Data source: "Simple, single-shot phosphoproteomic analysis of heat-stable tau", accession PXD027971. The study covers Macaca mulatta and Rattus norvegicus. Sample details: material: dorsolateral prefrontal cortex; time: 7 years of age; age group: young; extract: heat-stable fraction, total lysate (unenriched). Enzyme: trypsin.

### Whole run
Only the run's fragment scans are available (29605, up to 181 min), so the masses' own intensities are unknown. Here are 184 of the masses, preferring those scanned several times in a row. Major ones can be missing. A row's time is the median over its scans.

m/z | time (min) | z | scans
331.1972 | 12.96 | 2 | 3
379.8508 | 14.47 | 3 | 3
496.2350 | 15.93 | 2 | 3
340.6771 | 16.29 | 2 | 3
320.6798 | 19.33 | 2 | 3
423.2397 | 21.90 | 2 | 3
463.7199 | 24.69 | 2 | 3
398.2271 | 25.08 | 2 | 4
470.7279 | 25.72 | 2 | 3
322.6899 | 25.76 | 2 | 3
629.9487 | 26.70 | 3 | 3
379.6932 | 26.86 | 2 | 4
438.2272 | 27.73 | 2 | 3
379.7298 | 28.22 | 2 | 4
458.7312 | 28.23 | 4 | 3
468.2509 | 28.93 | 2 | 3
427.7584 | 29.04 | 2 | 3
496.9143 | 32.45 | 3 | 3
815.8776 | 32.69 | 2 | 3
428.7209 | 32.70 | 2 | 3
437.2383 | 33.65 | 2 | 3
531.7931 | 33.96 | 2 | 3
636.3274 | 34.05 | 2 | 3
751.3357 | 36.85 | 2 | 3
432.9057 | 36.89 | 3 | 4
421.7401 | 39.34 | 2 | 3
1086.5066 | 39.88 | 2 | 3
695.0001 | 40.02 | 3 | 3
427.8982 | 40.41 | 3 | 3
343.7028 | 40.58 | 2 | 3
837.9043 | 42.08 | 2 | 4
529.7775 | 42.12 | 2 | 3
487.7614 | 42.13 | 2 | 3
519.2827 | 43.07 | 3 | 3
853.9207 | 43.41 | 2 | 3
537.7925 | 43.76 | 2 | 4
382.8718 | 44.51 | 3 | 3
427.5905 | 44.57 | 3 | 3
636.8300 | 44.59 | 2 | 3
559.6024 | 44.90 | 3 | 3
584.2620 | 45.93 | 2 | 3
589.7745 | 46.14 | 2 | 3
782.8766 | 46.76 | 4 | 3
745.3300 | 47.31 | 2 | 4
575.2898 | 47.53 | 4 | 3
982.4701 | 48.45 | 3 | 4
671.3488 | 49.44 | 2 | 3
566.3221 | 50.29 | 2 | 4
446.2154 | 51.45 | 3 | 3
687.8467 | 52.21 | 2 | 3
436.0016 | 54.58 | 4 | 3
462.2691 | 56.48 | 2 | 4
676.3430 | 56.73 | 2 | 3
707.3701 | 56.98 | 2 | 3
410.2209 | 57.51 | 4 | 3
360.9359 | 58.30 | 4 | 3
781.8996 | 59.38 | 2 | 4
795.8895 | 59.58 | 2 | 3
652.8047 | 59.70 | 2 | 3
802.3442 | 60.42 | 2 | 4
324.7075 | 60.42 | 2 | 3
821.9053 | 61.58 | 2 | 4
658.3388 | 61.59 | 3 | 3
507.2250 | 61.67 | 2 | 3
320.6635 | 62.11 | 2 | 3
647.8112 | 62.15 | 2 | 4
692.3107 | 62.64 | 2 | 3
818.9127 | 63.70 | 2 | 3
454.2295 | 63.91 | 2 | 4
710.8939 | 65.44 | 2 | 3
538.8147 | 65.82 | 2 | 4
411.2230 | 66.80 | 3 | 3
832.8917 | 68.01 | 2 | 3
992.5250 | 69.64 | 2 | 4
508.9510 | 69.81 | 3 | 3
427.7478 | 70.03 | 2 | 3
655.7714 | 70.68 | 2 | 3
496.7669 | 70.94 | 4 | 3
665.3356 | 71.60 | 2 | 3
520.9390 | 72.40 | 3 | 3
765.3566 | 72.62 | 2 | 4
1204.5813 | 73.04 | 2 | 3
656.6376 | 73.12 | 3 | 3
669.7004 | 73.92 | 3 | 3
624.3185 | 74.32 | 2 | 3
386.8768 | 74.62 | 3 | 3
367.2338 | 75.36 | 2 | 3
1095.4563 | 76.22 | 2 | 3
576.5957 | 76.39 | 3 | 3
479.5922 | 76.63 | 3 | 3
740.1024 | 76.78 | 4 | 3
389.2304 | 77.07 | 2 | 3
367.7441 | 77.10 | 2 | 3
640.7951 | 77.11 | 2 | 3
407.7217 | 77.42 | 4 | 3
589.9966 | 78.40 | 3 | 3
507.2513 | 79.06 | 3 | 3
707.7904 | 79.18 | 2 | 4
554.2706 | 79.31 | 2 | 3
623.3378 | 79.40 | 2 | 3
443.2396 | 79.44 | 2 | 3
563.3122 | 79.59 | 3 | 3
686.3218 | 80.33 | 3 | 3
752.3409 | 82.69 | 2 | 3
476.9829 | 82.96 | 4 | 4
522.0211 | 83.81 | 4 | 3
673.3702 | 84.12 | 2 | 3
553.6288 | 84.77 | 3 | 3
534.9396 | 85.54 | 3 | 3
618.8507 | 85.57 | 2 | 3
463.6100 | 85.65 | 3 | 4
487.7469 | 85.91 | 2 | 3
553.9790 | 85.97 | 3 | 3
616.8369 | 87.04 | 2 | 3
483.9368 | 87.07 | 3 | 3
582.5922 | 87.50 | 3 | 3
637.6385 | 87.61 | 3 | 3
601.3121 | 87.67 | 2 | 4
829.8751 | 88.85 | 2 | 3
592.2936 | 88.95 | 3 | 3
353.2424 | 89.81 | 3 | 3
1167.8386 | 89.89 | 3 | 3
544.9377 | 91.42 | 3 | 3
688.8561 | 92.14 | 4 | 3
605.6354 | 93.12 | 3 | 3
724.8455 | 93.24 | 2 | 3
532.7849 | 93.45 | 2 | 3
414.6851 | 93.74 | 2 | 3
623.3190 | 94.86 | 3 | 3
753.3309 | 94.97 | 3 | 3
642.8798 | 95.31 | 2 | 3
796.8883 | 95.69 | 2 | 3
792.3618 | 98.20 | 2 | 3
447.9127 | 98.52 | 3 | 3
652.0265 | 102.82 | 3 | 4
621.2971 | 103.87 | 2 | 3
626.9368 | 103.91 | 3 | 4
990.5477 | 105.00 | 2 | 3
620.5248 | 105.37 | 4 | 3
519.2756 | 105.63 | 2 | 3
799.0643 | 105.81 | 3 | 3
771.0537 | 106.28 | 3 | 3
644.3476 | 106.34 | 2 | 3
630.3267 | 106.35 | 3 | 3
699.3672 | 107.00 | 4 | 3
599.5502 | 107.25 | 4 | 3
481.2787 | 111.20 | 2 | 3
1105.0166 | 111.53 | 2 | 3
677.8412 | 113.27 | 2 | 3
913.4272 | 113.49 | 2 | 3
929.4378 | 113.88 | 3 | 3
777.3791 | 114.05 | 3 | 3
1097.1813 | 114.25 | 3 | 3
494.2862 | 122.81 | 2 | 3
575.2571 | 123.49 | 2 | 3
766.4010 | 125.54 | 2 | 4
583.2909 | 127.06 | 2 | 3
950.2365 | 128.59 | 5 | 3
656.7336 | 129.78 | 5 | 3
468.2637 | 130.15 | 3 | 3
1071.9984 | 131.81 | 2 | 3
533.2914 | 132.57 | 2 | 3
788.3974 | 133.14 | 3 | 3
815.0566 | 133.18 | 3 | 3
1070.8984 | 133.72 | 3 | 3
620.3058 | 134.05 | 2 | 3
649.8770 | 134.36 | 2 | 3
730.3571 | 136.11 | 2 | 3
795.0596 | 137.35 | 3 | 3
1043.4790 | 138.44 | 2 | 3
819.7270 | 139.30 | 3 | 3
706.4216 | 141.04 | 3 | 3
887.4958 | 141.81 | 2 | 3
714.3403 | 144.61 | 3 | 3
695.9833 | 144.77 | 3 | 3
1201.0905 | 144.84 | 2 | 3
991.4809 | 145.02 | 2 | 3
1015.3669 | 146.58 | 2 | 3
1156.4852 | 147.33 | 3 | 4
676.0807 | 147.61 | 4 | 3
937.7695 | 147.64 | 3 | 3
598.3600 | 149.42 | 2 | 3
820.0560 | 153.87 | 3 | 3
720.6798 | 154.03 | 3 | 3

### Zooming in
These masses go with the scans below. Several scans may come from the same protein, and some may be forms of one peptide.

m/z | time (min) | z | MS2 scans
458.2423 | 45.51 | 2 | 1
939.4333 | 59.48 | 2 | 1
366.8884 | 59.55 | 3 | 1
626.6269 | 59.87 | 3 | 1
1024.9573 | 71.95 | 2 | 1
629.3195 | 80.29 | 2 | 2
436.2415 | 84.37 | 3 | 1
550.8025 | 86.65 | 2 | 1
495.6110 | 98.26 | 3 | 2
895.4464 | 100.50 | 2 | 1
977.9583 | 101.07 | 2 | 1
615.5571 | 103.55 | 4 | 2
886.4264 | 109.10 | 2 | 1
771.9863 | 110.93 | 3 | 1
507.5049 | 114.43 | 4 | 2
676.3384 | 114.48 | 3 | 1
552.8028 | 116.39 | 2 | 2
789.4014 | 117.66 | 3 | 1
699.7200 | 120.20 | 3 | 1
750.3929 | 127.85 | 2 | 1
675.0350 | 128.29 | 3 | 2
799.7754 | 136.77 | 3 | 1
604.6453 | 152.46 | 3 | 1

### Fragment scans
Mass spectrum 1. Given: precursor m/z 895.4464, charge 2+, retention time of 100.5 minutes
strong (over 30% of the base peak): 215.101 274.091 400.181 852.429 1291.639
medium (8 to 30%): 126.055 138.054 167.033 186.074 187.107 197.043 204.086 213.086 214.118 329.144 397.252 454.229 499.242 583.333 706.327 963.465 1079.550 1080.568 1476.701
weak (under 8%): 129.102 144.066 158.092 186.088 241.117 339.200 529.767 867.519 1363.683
Assignment: VDVNAPDVQGPDWHLK
Conf.: 90%
From: AHNAK nucleoprotein (AHNAK, F6S2X3)
Ions assigned: 1291.639 y11, 852.429 y7, 400.181 int. DVNA, 215.101 b2, 583.333 y4, 214.118 int. VN, 963.465 y8-NH3, 1079.550 y9, 329.144 int. DVN, 499.242 b5, 397.252 y3, 1476.701 y13, 187.107 a2, 213.086 int. PD, 129.102 y1-H2O

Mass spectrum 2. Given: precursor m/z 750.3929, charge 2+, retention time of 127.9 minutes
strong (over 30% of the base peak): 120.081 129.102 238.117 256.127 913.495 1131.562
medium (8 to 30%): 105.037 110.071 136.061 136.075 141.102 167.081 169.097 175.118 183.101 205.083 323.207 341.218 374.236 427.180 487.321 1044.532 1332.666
Assignment: APSISMPDVDLNLK
Conf.: 99%
From: AHNAK nucleoprotein (AHNAK, F6S2X3)
Ions assigned: 913.495 y8, 129.102 y1-H2O, 1131.562 y10, 238.117 b3-H2O, 256.127 b3, 141.102 a2, 427.180 int. PDVD, 1044.532 y9, 341.218 int. LNL, 487.321 y4, 374.236 y3, 169.097 b2

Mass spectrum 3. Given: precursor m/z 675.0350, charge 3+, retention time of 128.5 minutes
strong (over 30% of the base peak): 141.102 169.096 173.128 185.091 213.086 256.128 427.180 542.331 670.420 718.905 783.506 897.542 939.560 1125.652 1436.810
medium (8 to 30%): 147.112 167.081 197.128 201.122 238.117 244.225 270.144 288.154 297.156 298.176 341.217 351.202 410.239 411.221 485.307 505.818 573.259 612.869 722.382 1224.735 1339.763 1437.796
Against scan 2, the neutral mass is about 523.31 Da heavier. The peaks in common include that scan's b2 and b3. Shifted by that mass: scan 2's y3 to 897.542 (y8 here), y8 to 1436.810 (y13 here).
Assignment: APSISMPDVDLNLKGPQIK
Conf.: 99%
From: AHNAK nucleoprotein (AHNAK, F6S2X3)
Ions assigned: 718.905 y13++, 542.331 y5, 1436.810 y13, 897.542 y8, 1125.652 y10, 256.128 b3, 427.180 int. PDVD, 141.102 a2, 213.086 int. PD, 173.128 int. SI-CO, 169.096 b2, 783.506 y7, 670.420 y6, 185.091 int. PS, 288.154 int. SIS, 238.117 b3-H2O, 1339.763 y12, 1224.735 y11, 485.307 y4, 612.869 y11++, 341.217 int. LNL, 270.144 int. SIS-H2O, 147.112 y1, 167.081 int. PS-H2O, 298.176 int. PSI, 351.202 b4-H2O, 505.818 y9++, 201.122 int. SI

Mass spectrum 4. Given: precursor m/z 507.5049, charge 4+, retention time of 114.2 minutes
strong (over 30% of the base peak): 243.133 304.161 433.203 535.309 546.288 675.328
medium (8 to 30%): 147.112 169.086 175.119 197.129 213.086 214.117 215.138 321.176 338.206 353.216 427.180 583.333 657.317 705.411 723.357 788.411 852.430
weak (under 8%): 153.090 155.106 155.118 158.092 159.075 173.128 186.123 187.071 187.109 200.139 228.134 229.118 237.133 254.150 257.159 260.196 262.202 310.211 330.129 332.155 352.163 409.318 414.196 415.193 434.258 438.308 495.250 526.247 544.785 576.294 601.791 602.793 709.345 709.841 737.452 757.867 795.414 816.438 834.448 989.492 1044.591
Assignment: VNIDAPDVDVHGPDWHLK
Conf.: 99%
From: AHNAK nucleoprotein (AHNAK, F6S2X3)
Ions assigned: 214.117 b2, 147.112 y1, 852.430 y7, 583.333 y4, 989.492 y8, 795.414 y6, 495.250 y8++, 260.196 y2, 709.841 y12++ M+1, 186.123 a2, 709.345 y12++, 544.785 y9++, 757.867 y13++

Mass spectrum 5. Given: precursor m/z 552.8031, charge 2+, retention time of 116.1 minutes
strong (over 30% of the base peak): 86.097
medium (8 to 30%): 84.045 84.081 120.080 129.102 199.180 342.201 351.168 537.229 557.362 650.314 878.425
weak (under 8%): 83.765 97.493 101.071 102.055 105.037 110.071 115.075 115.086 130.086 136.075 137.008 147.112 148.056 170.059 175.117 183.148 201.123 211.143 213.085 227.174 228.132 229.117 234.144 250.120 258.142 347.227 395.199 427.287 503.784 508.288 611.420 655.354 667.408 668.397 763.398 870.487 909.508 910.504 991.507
Assignment: ILDELTLC[Carbamidomethyl]K
Conf.: 50%
Other possibilities: other [50%]
From: Keratin 36 (KRT36, F7ACA5) (or a close relative), if the peptide is right
Ions assigned: 86.097 imm L/I, 199.180 a2, 878.425 y7, 129.102 y1-H2O, 84.081 imm K-NH3, 342.201 b3, 84.045 imm E-H2O, 227.174 b2, 763.398 y6, 201.123 int. LD-CO, 991.507 y8, 147.112 y1, 102.055 imm E, 229.117 int. LD, 130.086 y1-NH3

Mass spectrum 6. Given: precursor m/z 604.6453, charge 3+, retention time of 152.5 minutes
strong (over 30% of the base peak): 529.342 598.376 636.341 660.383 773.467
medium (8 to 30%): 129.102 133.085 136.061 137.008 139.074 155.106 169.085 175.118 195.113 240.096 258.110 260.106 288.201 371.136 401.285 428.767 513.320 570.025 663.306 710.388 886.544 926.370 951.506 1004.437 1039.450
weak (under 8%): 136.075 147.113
Assignment: EDSYKDSTLIMQLLR
Conf.: 99%
From: 14-3-3 protein gamma (Ywhag, P61983, Rattus norvegicus) (or a close relative)
Ions assigned: 660.383 y5, 529.342 y4, 773.467 y6, 175.118 y1, 1039.450 b9, 401.285 y3, 926.370 b8, 288.201 y2, 886.544 y7, 260.106 int. MQ, 136.075 imm Y

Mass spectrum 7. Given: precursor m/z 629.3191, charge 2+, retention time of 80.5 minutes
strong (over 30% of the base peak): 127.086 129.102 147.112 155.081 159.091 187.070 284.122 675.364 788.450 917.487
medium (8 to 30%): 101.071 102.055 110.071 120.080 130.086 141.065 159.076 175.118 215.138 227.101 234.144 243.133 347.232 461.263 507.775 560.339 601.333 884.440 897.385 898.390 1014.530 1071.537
Assignment: GEGPELDVNLSK
Conf.: 99%
From: AHNAK nucleoprotein (AHNAK, F6S2X3)
Ions assigned: 129.102 y1-H2O, 675.364 y6, 788.450 y7, 127.086 int. GP-CO, 155.081 int. GP, 917.487 y8, 284.122 int. EGP, 147.112 y1, 187.070 b2, 243.133 int. EL, 234.144 y2, 227.101 int. PE, 560.339 y5, 159.076 a2, 507.775 y9++, 347.232 y3, 1014.530 y9, 130.086 y1-NH3, 215.138 int. EL-CO, 102.055 imm E

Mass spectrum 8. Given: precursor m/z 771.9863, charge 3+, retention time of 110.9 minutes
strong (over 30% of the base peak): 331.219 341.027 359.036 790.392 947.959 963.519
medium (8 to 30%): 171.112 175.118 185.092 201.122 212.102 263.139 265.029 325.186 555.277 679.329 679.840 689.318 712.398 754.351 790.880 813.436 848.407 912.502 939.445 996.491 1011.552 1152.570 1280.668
Assignment: no confident match

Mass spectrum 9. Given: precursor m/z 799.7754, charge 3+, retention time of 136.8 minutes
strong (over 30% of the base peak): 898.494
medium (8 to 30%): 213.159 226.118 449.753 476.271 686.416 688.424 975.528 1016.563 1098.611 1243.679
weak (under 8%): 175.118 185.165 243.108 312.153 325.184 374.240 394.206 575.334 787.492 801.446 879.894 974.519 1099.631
Assignment: VKTPSFGVSAPQVSIPDVNVNLK isolated at M+1
Conf.: 80%
Other possibilities: VKTPSFGVSAPQ[Deamidated]VSIPDVNVNLK [5%]
From: AHNAK nucleoprotein (AHNAK, F6S2X3)
Ions assigned for the leading candidate: 898.494 y8, 226.118 int. PQ, 1098.611 y10, 686.416 y6, 975.528 b10 M+1, 449.753 y8++, 974.519 b10, 801.446 y7, 374.240 y3, 325.184 int. PQV, 312.153 int. PDV

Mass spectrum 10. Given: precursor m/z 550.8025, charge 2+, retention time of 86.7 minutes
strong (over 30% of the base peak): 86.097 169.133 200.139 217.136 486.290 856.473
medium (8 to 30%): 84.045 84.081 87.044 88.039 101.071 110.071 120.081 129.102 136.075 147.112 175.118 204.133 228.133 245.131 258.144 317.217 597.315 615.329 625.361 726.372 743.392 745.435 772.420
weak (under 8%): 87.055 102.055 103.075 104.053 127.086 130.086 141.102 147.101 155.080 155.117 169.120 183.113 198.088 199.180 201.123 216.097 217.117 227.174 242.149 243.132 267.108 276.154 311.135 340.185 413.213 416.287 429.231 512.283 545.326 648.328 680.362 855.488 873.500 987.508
Assignment: LMLQEPLEK
Conf.: 99%
From: Cytochrome c oxidase assembly protein COX19 (COX19, F7EQM3)
Ions assigned: 86.097 imm L/I, 217.136 a2, 856.473 y7, 486.290 y4, 245.131 b2, 129.102 y1-H2O, 84.081 imm K-NH3, 84.045 imm E-H2O, 743.392 y6, 147.112 y1, 101.071 imm Q, 258.144 y2-H2O, 276.154 y2, 130.086 y1-NH3, 242.149 int. LQ, 987.508 y8, 340.185 int. EPL, 243.132 int. LE, 104.053 imm M, 102.055 imm E

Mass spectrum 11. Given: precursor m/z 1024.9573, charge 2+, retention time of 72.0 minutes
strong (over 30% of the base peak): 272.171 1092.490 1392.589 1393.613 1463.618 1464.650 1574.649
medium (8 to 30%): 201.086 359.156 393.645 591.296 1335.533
Assignment: AEASVQAGAGDGEWEESEVK
Conf.: 90%
From: AHNAK nucleoprotein (AHNAK, F6S2X3)
Ions assigned: 1392.589 y13, 1463.618 y14, 1092.490 y9, 1574.649 y15-NH3, 591.296 y5, 201.086 b2, 359.156 b4

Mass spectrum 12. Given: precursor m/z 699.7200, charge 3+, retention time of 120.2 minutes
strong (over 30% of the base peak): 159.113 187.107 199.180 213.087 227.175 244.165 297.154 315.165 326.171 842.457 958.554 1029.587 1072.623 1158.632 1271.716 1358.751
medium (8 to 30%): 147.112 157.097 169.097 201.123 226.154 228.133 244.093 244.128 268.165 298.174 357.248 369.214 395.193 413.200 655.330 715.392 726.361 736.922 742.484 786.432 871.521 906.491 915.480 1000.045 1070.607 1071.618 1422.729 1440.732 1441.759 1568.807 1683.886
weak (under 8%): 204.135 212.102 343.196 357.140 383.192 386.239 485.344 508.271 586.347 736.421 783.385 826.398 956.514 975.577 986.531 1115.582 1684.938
Assignment: VSVGAPDLSLEASEGSIKLPK
Conf.: 99%
From: AHNAK nucleoprotein (AHNAK, F6S2X3)
Ions assigned: 244.165 y2, 842.457 y16++, 187.107 b2, 159.113 a2, 213.087 int. PD, 1158.632 y11, 1029.587 y10, 1358.751 y13, 958.554 y9, 326.171 int. PDL, 1271.716 y12, 315.165 int. SVGA, 244.128 int. SVG, 357.248 y3, 742.484 y7, 157.097 int. VG, 655.330 int. PDLSLE, 268.165 b3-H2O, 906.491 y18++, 147.112 y1, 871.521 y8, 228.133 int. VGA, 413.200 int. PDLS, 226.154 y2-H2O, 201.123 int. LS, 169.097 b2-H2O, 736.922 y14++ M+1, 485.344 y4, 386.239 int. GSIK, 343.196 b4, 736.421 y14++

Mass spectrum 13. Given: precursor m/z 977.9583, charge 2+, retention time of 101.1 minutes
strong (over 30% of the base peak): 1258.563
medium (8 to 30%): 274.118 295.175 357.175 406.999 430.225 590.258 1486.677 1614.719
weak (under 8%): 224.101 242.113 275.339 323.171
Assignment: GPSVGAEVPDVDLEC[Carbamidomethyl]PDAK
Conf.: 90%
From: AHNAK nucleoprotein (AHNAK, F6S2X3)
Ions assigned: 1258.563 y11, 590.258 y5, 1614.719 y15, 1486.677 y13, 430.225 y4, 357.175 int. VGAE, 323.171 b4-H2O, 224.101 b3-H2O, 242.113 b3

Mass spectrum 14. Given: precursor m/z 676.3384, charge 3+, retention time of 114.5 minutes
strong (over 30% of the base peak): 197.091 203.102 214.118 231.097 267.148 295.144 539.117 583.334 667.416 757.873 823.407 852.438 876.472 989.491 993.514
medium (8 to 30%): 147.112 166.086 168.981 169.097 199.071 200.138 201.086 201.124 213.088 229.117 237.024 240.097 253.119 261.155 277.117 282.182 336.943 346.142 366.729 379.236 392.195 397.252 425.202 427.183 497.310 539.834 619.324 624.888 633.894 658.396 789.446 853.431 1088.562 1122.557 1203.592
Same neutral mass as scan 4, at another charge and at about the same time. Recurring here: that scan's b2, y1, y4, y7, y8 and y13++.
Assignment: VNIDAPDVDVHGPDWHLK
Conf.: 99%
From: AHNAK nucleoprotein (AHNAK, F6S2X3)
Ions assigned: 214.118 b2, 852.438 y7, 989.491 y8, 197.091 b2-NH3, 583.334 y4, 757.873 y13++, 427.183 int. PDVD, 147.112 y1, 1203.592 y10, 1088.562 y9, 425.202 b4-NH3, 397.252 y3
Probably co-isolated: TEEGLGFNIMGGK, charge 2, m/z 676.83; its peaks: 231.097 b2, 261.155 y3, 392.195 y4, 619.324 y6, 823.407 y8, 993.514 y10, 1122.557 y11

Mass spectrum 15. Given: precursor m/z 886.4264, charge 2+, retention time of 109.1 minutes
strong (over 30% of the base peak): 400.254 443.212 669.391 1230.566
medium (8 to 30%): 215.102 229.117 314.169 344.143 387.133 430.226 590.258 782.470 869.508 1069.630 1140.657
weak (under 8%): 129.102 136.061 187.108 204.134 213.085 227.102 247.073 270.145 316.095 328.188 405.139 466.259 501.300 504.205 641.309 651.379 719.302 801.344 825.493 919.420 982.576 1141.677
Assignment: VDVEVPDVSLEC[Carbamidomethyl]PEGK
Conf.: 99%
From: AHNAK nucleoprotein (AHNAK, F6S2X3)
Ions assigned: 1230.566 y11, 443.212 b4, 229.117 int. VE, 314.169 b3, 344.143 int. DVE, 215.102 b2, 590.258 y5, 430.226 y4, 387.133 int. EC[Carbamidomethyl]P, 919.420 y8, 328.188 int. VEV, 719.302 y6, 204.134 y2, 213.085 int. PD, 641.309 int. PDVSLE, 227.102 int. PE, 129.102 y1-H2O, 187.108 a2

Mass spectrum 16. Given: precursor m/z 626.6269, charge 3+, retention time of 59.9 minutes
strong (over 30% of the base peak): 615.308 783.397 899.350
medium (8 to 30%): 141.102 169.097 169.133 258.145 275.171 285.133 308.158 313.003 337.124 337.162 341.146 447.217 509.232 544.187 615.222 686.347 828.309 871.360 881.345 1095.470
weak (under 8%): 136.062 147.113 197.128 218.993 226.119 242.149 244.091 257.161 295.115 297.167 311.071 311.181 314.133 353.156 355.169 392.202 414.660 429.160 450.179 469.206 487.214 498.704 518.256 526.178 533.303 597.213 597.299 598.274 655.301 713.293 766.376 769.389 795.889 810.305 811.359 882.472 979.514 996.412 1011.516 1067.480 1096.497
Assignment: FHPDTDDAPVPAPAGDQK
Conf.: 99%
From: Nucleobindin-1 (NUCB1, F6ZVE3)
Ions assigned: 899.350 b8, 783.397 y8, 615.308 y6, 141.102 int. AP-CO, 169.097 int. AP, 828.309 b7, 169.133 int. PV-CO, 285.133 b2, 341.146 int. PAGD, 871.360 a8, 544.187 int. PDTDD, 615.222 int. PDTDDA, 1095.470 b10, 258.145 y2-NH3, 308.158 y6++, 509.232 int. PAPAGD, 686.347 y7, 881.345 b8-H2O, 275.171 y2, 447.217 y4, 392.202 y8++, 518.256 y5, 597.299 y6-H2O, 429.160 int. PDTD, 882.472 y9, 147.113 y1, 257.161 y2-H2O, 414.660 b7++, 498.704 b9++, 469.206 int. PAGDQ, 979.514 y10, 244.091 int. DQ, 197.128 int. PV, 1067.480 a10, 996.412 b9, 314.133 int. PDT, 713.293 b6, 810.305 b7-H2O, 766.376 y8-NH3, 533.303 int. PVPAPA, 226.119 int. PAG, 450.179 b8++

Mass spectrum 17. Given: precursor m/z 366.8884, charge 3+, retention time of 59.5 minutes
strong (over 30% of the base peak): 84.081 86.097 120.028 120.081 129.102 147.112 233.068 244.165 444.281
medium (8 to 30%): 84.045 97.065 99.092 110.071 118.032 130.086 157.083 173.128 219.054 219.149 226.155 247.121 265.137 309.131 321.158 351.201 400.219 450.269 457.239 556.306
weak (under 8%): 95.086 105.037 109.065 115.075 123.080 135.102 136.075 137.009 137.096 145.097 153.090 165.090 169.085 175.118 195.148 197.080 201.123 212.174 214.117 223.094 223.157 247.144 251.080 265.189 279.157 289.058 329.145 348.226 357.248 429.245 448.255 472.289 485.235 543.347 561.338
Assignment: VKGDVGVSLPK
Conf.: 98%
From: AHNAK nucleoprotein (AHNAK, F6S2X3)
Ions assigned: 244.165 y2, 86.097 imm L/I, 129.102 y1-H2O, 84.081 imm K-NH3, 147.112 y1, 444.281 y4, 400.219 b4, 226.155 y2-H2O, 556.306 b6, 130.086 y1-NH3, 329.145 int. GDVG, 357.248 y3, 543.347 y5

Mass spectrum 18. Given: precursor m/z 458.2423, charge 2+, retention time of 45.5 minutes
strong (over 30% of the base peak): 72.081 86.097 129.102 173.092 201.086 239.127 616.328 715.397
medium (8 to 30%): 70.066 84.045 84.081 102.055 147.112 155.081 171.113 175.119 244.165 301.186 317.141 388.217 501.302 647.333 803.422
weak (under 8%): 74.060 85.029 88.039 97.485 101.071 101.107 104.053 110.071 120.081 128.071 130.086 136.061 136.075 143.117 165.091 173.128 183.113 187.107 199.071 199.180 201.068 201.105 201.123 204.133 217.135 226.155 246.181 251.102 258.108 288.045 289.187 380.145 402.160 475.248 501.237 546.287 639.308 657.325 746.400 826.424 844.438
Assignment: AEVDISGPK
Conf.: 99%
From: AHNAK nucleoprotein (AHNAK, F6S2X3)
Ions assigned: 86.097 imm L/I, 173.092 a2, 72.081 imm V, 715.397 y7, 201.086 b2, 616.328 y6, 129.102 y1-H2O, 84.081 imm K-NH3, 102.055 imm E, 70.066 imm P, 155.081 int. GP, 388.217 y4, 501.302 y5, 84.045 imm E-H2O, 244.165 y2, 147.112 y1, 301.186 y3, 201.123 int. IS, 130.086 y1-NH3, 183.113 int. IS-H2O, 844.438 y8, 226.155 y2-H2O, 101.107 imm K, 173.128 int. IS-CO, 826.424 y8-H2O, 88.039 imm D

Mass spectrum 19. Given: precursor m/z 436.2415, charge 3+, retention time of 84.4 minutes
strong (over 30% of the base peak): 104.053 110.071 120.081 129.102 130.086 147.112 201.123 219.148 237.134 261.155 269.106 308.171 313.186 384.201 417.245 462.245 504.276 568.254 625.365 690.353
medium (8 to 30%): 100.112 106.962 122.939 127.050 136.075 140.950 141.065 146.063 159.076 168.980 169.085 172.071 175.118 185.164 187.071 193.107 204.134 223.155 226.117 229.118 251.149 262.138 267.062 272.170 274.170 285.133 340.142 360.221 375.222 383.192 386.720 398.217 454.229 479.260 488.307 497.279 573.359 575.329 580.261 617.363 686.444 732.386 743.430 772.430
Assignment: VHAPGLDLSGVGGK
Conf.: 99%
From: AHNAK nucleoprotein (AHNAK, F6S2X3)
Ions assigned: 504.276 y6, 129.102 y1-H2O, 110.071 imm H, 308.171 b3, 261.155 y3, 417.245 y5, 237.134 b2, 147.112 y1, 690.353 b7, 462.245 b5, 130.086 y1-NH3, 383.192 int. PGLD, 617.363 y7, 575.329 b6, 204.134 y2, 360.221 y4, 732.386 y8, 226.117 int. APG

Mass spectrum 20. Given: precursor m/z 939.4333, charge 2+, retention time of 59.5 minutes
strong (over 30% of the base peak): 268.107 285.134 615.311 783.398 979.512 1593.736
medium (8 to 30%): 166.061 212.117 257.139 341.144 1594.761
The same neutral mass as scan 16, at another charge and at about the same time. The peaks in common include scan 16's b2, y6, y8 and y10.
Assignment: FHPDTDDAPVPAPAGDQK
Conf.: 60%
Other possibilities: other [40%]
From: Nucleobindin-1 (NUCB1, F6ZVE3), if the peptide is right
Ions assigned: 285.134 b2, 783.398 y8, 1593.736 y16, 615.311 y6, 979.512 y10, 257.139 a2, 341.144 int. PAGD

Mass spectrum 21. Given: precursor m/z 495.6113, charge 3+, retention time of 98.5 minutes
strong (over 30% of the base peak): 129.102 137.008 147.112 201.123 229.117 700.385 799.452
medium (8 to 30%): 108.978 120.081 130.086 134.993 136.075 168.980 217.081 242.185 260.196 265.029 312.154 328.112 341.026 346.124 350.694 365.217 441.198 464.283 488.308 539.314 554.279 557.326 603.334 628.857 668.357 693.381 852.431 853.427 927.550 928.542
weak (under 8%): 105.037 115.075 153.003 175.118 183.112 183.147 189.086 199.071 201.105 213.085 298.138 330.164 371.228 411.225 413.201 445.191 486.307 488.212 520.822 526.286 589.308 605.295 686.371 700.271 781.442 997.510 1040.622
Assignment: VESEIKVPDVELK
Conf.: 99%
From: AHNAK nucleoprotein (AHNAK, F6S2X3)
Ions assigned: 129.102 y1-H2O, 700.385 y6, 201.123 a2, 799.452 y7, 229.117 b2, 147.112 y1, 260.196 y2, 488.308 y4, 217.081 int. ES, 441.198 int. PDVE, 927.550 y8, 242.185 y2-H2O, 130.086 y1-NH3, 668.357 b6-H2O, 628.857 y11++, 346.124 int. ESE, 312.154 int. VPD, 464.283 y8++, 554.279 int. PDVEL, 693.381 y12++, 328.112 int. ESE-H2O, 603.334 y5, 350.694 y6++, 189.086 int. ES-CO, 213.085 int. PD, 686.371 b6, 371.228 y3-H2O, 445.191 b4, 199.071 int. ES-H2O, 330.164 int. SEI, 781.442 y7-H2O, 997.510 b9, 411.225 int. VPDV, 1040.622 y9, 298.138 b3-H2O, 520.822 y9++

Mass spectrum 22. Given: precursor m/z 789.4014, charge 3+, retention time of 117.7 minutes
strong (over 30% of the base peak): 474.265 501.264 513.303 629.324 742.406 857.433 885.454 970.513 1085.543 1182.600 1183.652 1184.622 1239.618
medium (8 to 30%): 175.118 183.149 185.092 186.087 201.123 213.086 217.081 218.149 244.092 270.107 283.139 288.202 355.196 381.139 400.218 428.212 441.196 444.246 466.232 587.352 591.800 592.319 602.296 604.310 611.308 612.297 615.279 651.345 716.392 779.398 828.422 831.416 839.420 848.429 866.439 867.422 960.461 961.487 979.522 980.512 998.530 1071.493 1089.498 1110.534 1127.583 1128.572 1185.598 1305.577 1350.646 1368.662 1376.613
Assignment: IKGDVPSMGLEGPDIDLQGPEAK
Conf.: 99%
From: AHNAK nucleoprotein (AHNAK, F6S2X3)
Ions assigned: 857.433 y8, 501.264 y5, 1239.618 y12, 1182.600 y11, 885.454 b9, 742.406 y7, 970.513 y9, 629.324 y6, 513.303 b5, 1085.543 y10, 213.086 int. PD, 270.107 int. GPD, 400.218 int. KGDV, 998.530 b10, 444.246 y4, 1127.583 b11, 612.297 y6-NH3, 591.800 y11++, 218.149 y2, 615.279 int. PSMGLE, 1368.662 y13, 828.422 b8, 185.092 int. PS, 283.139 int. QGP, 1350.646 y13-H2O, 441.196 int. PDID, 201.123 y2-NH3, 186.087 int. QG, 1110.534 b22++, 980.512 b10-H2O, 611.308 y6-H2O, 839.420 y8-H2O
Probably co-isolated: IAESHLQSISNLNENQASEEEDELGELR, charge 4, m/z 789.38; its peaks: 175.118 y1, 288.202 y2, 474.265 y4, 587.352 y5, 651.345 b6, 716.392 y6, 779.398 b7, 831.416 y7, 866.439 b8, 960.461 y8, 979.522 b9, 1089.498 y9, 1305.577 y11, 1376.613 y12

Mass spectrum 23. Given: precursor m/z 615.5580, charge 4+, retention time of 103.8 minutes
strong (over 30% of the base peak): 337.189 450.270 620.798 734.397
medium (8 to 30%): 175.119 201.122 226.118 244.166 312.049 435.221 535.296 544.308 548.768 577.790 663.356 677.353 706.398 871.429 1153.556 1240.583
Assignment: GGHIGLQAPGLSMSGPQGHLESGSGK
Conf.: 90%
From: AHNAK nucleoprotein (AHNAK, F6S2X3)
Ions assigned: 734.397 b8, 620.798 y13++, 1240.583 y13, 677.353 y7, 663.356 b7, 1153.556 y12, 535.296 b6, 548.768 y11++, 226.118 int. PQ, 871.429 y9, 201.122 int. LS, 706.398 a8, 435.221 y5

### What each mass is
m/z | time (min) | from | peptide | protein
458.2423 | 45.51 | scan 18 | AEVDISGPK | AHNAK
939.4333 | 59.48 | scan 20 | FHPDTDDAPVPAPAGDQK (uncertain) | NUCB1, if the peptide is right
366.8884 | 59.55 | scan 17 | VKGDVGVSLPK | AHNAK
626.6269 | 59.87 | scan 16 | FHPDTDDAPVPAPAGDQK | NUCB1
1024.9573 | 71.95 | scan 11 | AEASVQAGAGDGEWEESEVK | AHNAK
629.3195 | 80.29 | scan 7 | GEGPELDVNLSK | AHNAK
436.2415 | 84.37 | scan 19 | VHAPGLDLSGVGGK | AHNAK
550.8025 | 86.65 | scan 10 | LMLQEPLEK | COX19
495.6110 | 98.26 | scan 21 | VESEIKVPDVELK | AHNAK
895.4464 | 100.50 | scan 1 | VDVNAPDVQGPDWHLK | AHNAK
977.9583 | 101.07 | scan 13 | GPSVGAEVPDVDLEC[Carbamidomethyl]PDAK | AHNAK
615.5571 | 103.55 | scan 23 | GGHIGLQAPGLSMSGPQGHLESGSGK | AHNAK
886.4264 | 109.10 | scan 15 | VDVEVPDVSLEC[Carbamidomethyl]PEGK | AHNAK
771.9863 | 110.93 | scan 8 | unknown | -
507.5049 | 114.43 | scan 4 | VNIDAPDVDVHGPDWHLK | AHNAK
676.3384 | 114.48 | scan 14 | VNIDAPDVDVHGPDWHLK | AHNAK
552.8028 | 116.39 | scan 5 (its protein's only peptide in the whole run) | ILDELTLC[Carbamidomethyl]K (uncertain) | KRT36 (or a close relative), if the peptide is right (rests on one peptide)
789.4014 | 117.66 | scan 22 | IKGDVPSMGLEGPDIDLQGPEAK | AHNAK
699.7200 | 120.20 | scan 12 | VSVGAPDLSLEASEGSIKLPK | AHNAK
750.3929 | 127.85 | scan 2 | APSISMPDVDLNLK | AHNAK
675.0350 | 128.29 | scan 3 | APSISMPDVDLNLKGPQIK | AHNAK
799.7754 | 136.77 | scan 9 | VKTPSFGVSAPQVSIPDVNVNLK isolated at M+1 (uncertain) | AHNAK
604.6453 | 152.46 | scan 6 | EDSYKDSTLIMQLLR | Ywhag (or a close relative)

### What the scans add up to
- Scans 1, 2, 3, 4, 7, 9, 11, 12, 13, 14, 15, 17, 18, 19, 21, 22 and 23: 16 peptides of AHNAK nucleoprotein (AHNAK, F6S2X3). These scans cover residues 734-751, 846-858, 907-915, 1016-1027, 1821-1839, 2214-2229, 2385-2403, 2429-2444, 4334-4344, 5117-5139, 5143-5165, 5259-5272, 5320-5340, 5565-5590 and 5622-5641 of its 5825 residues.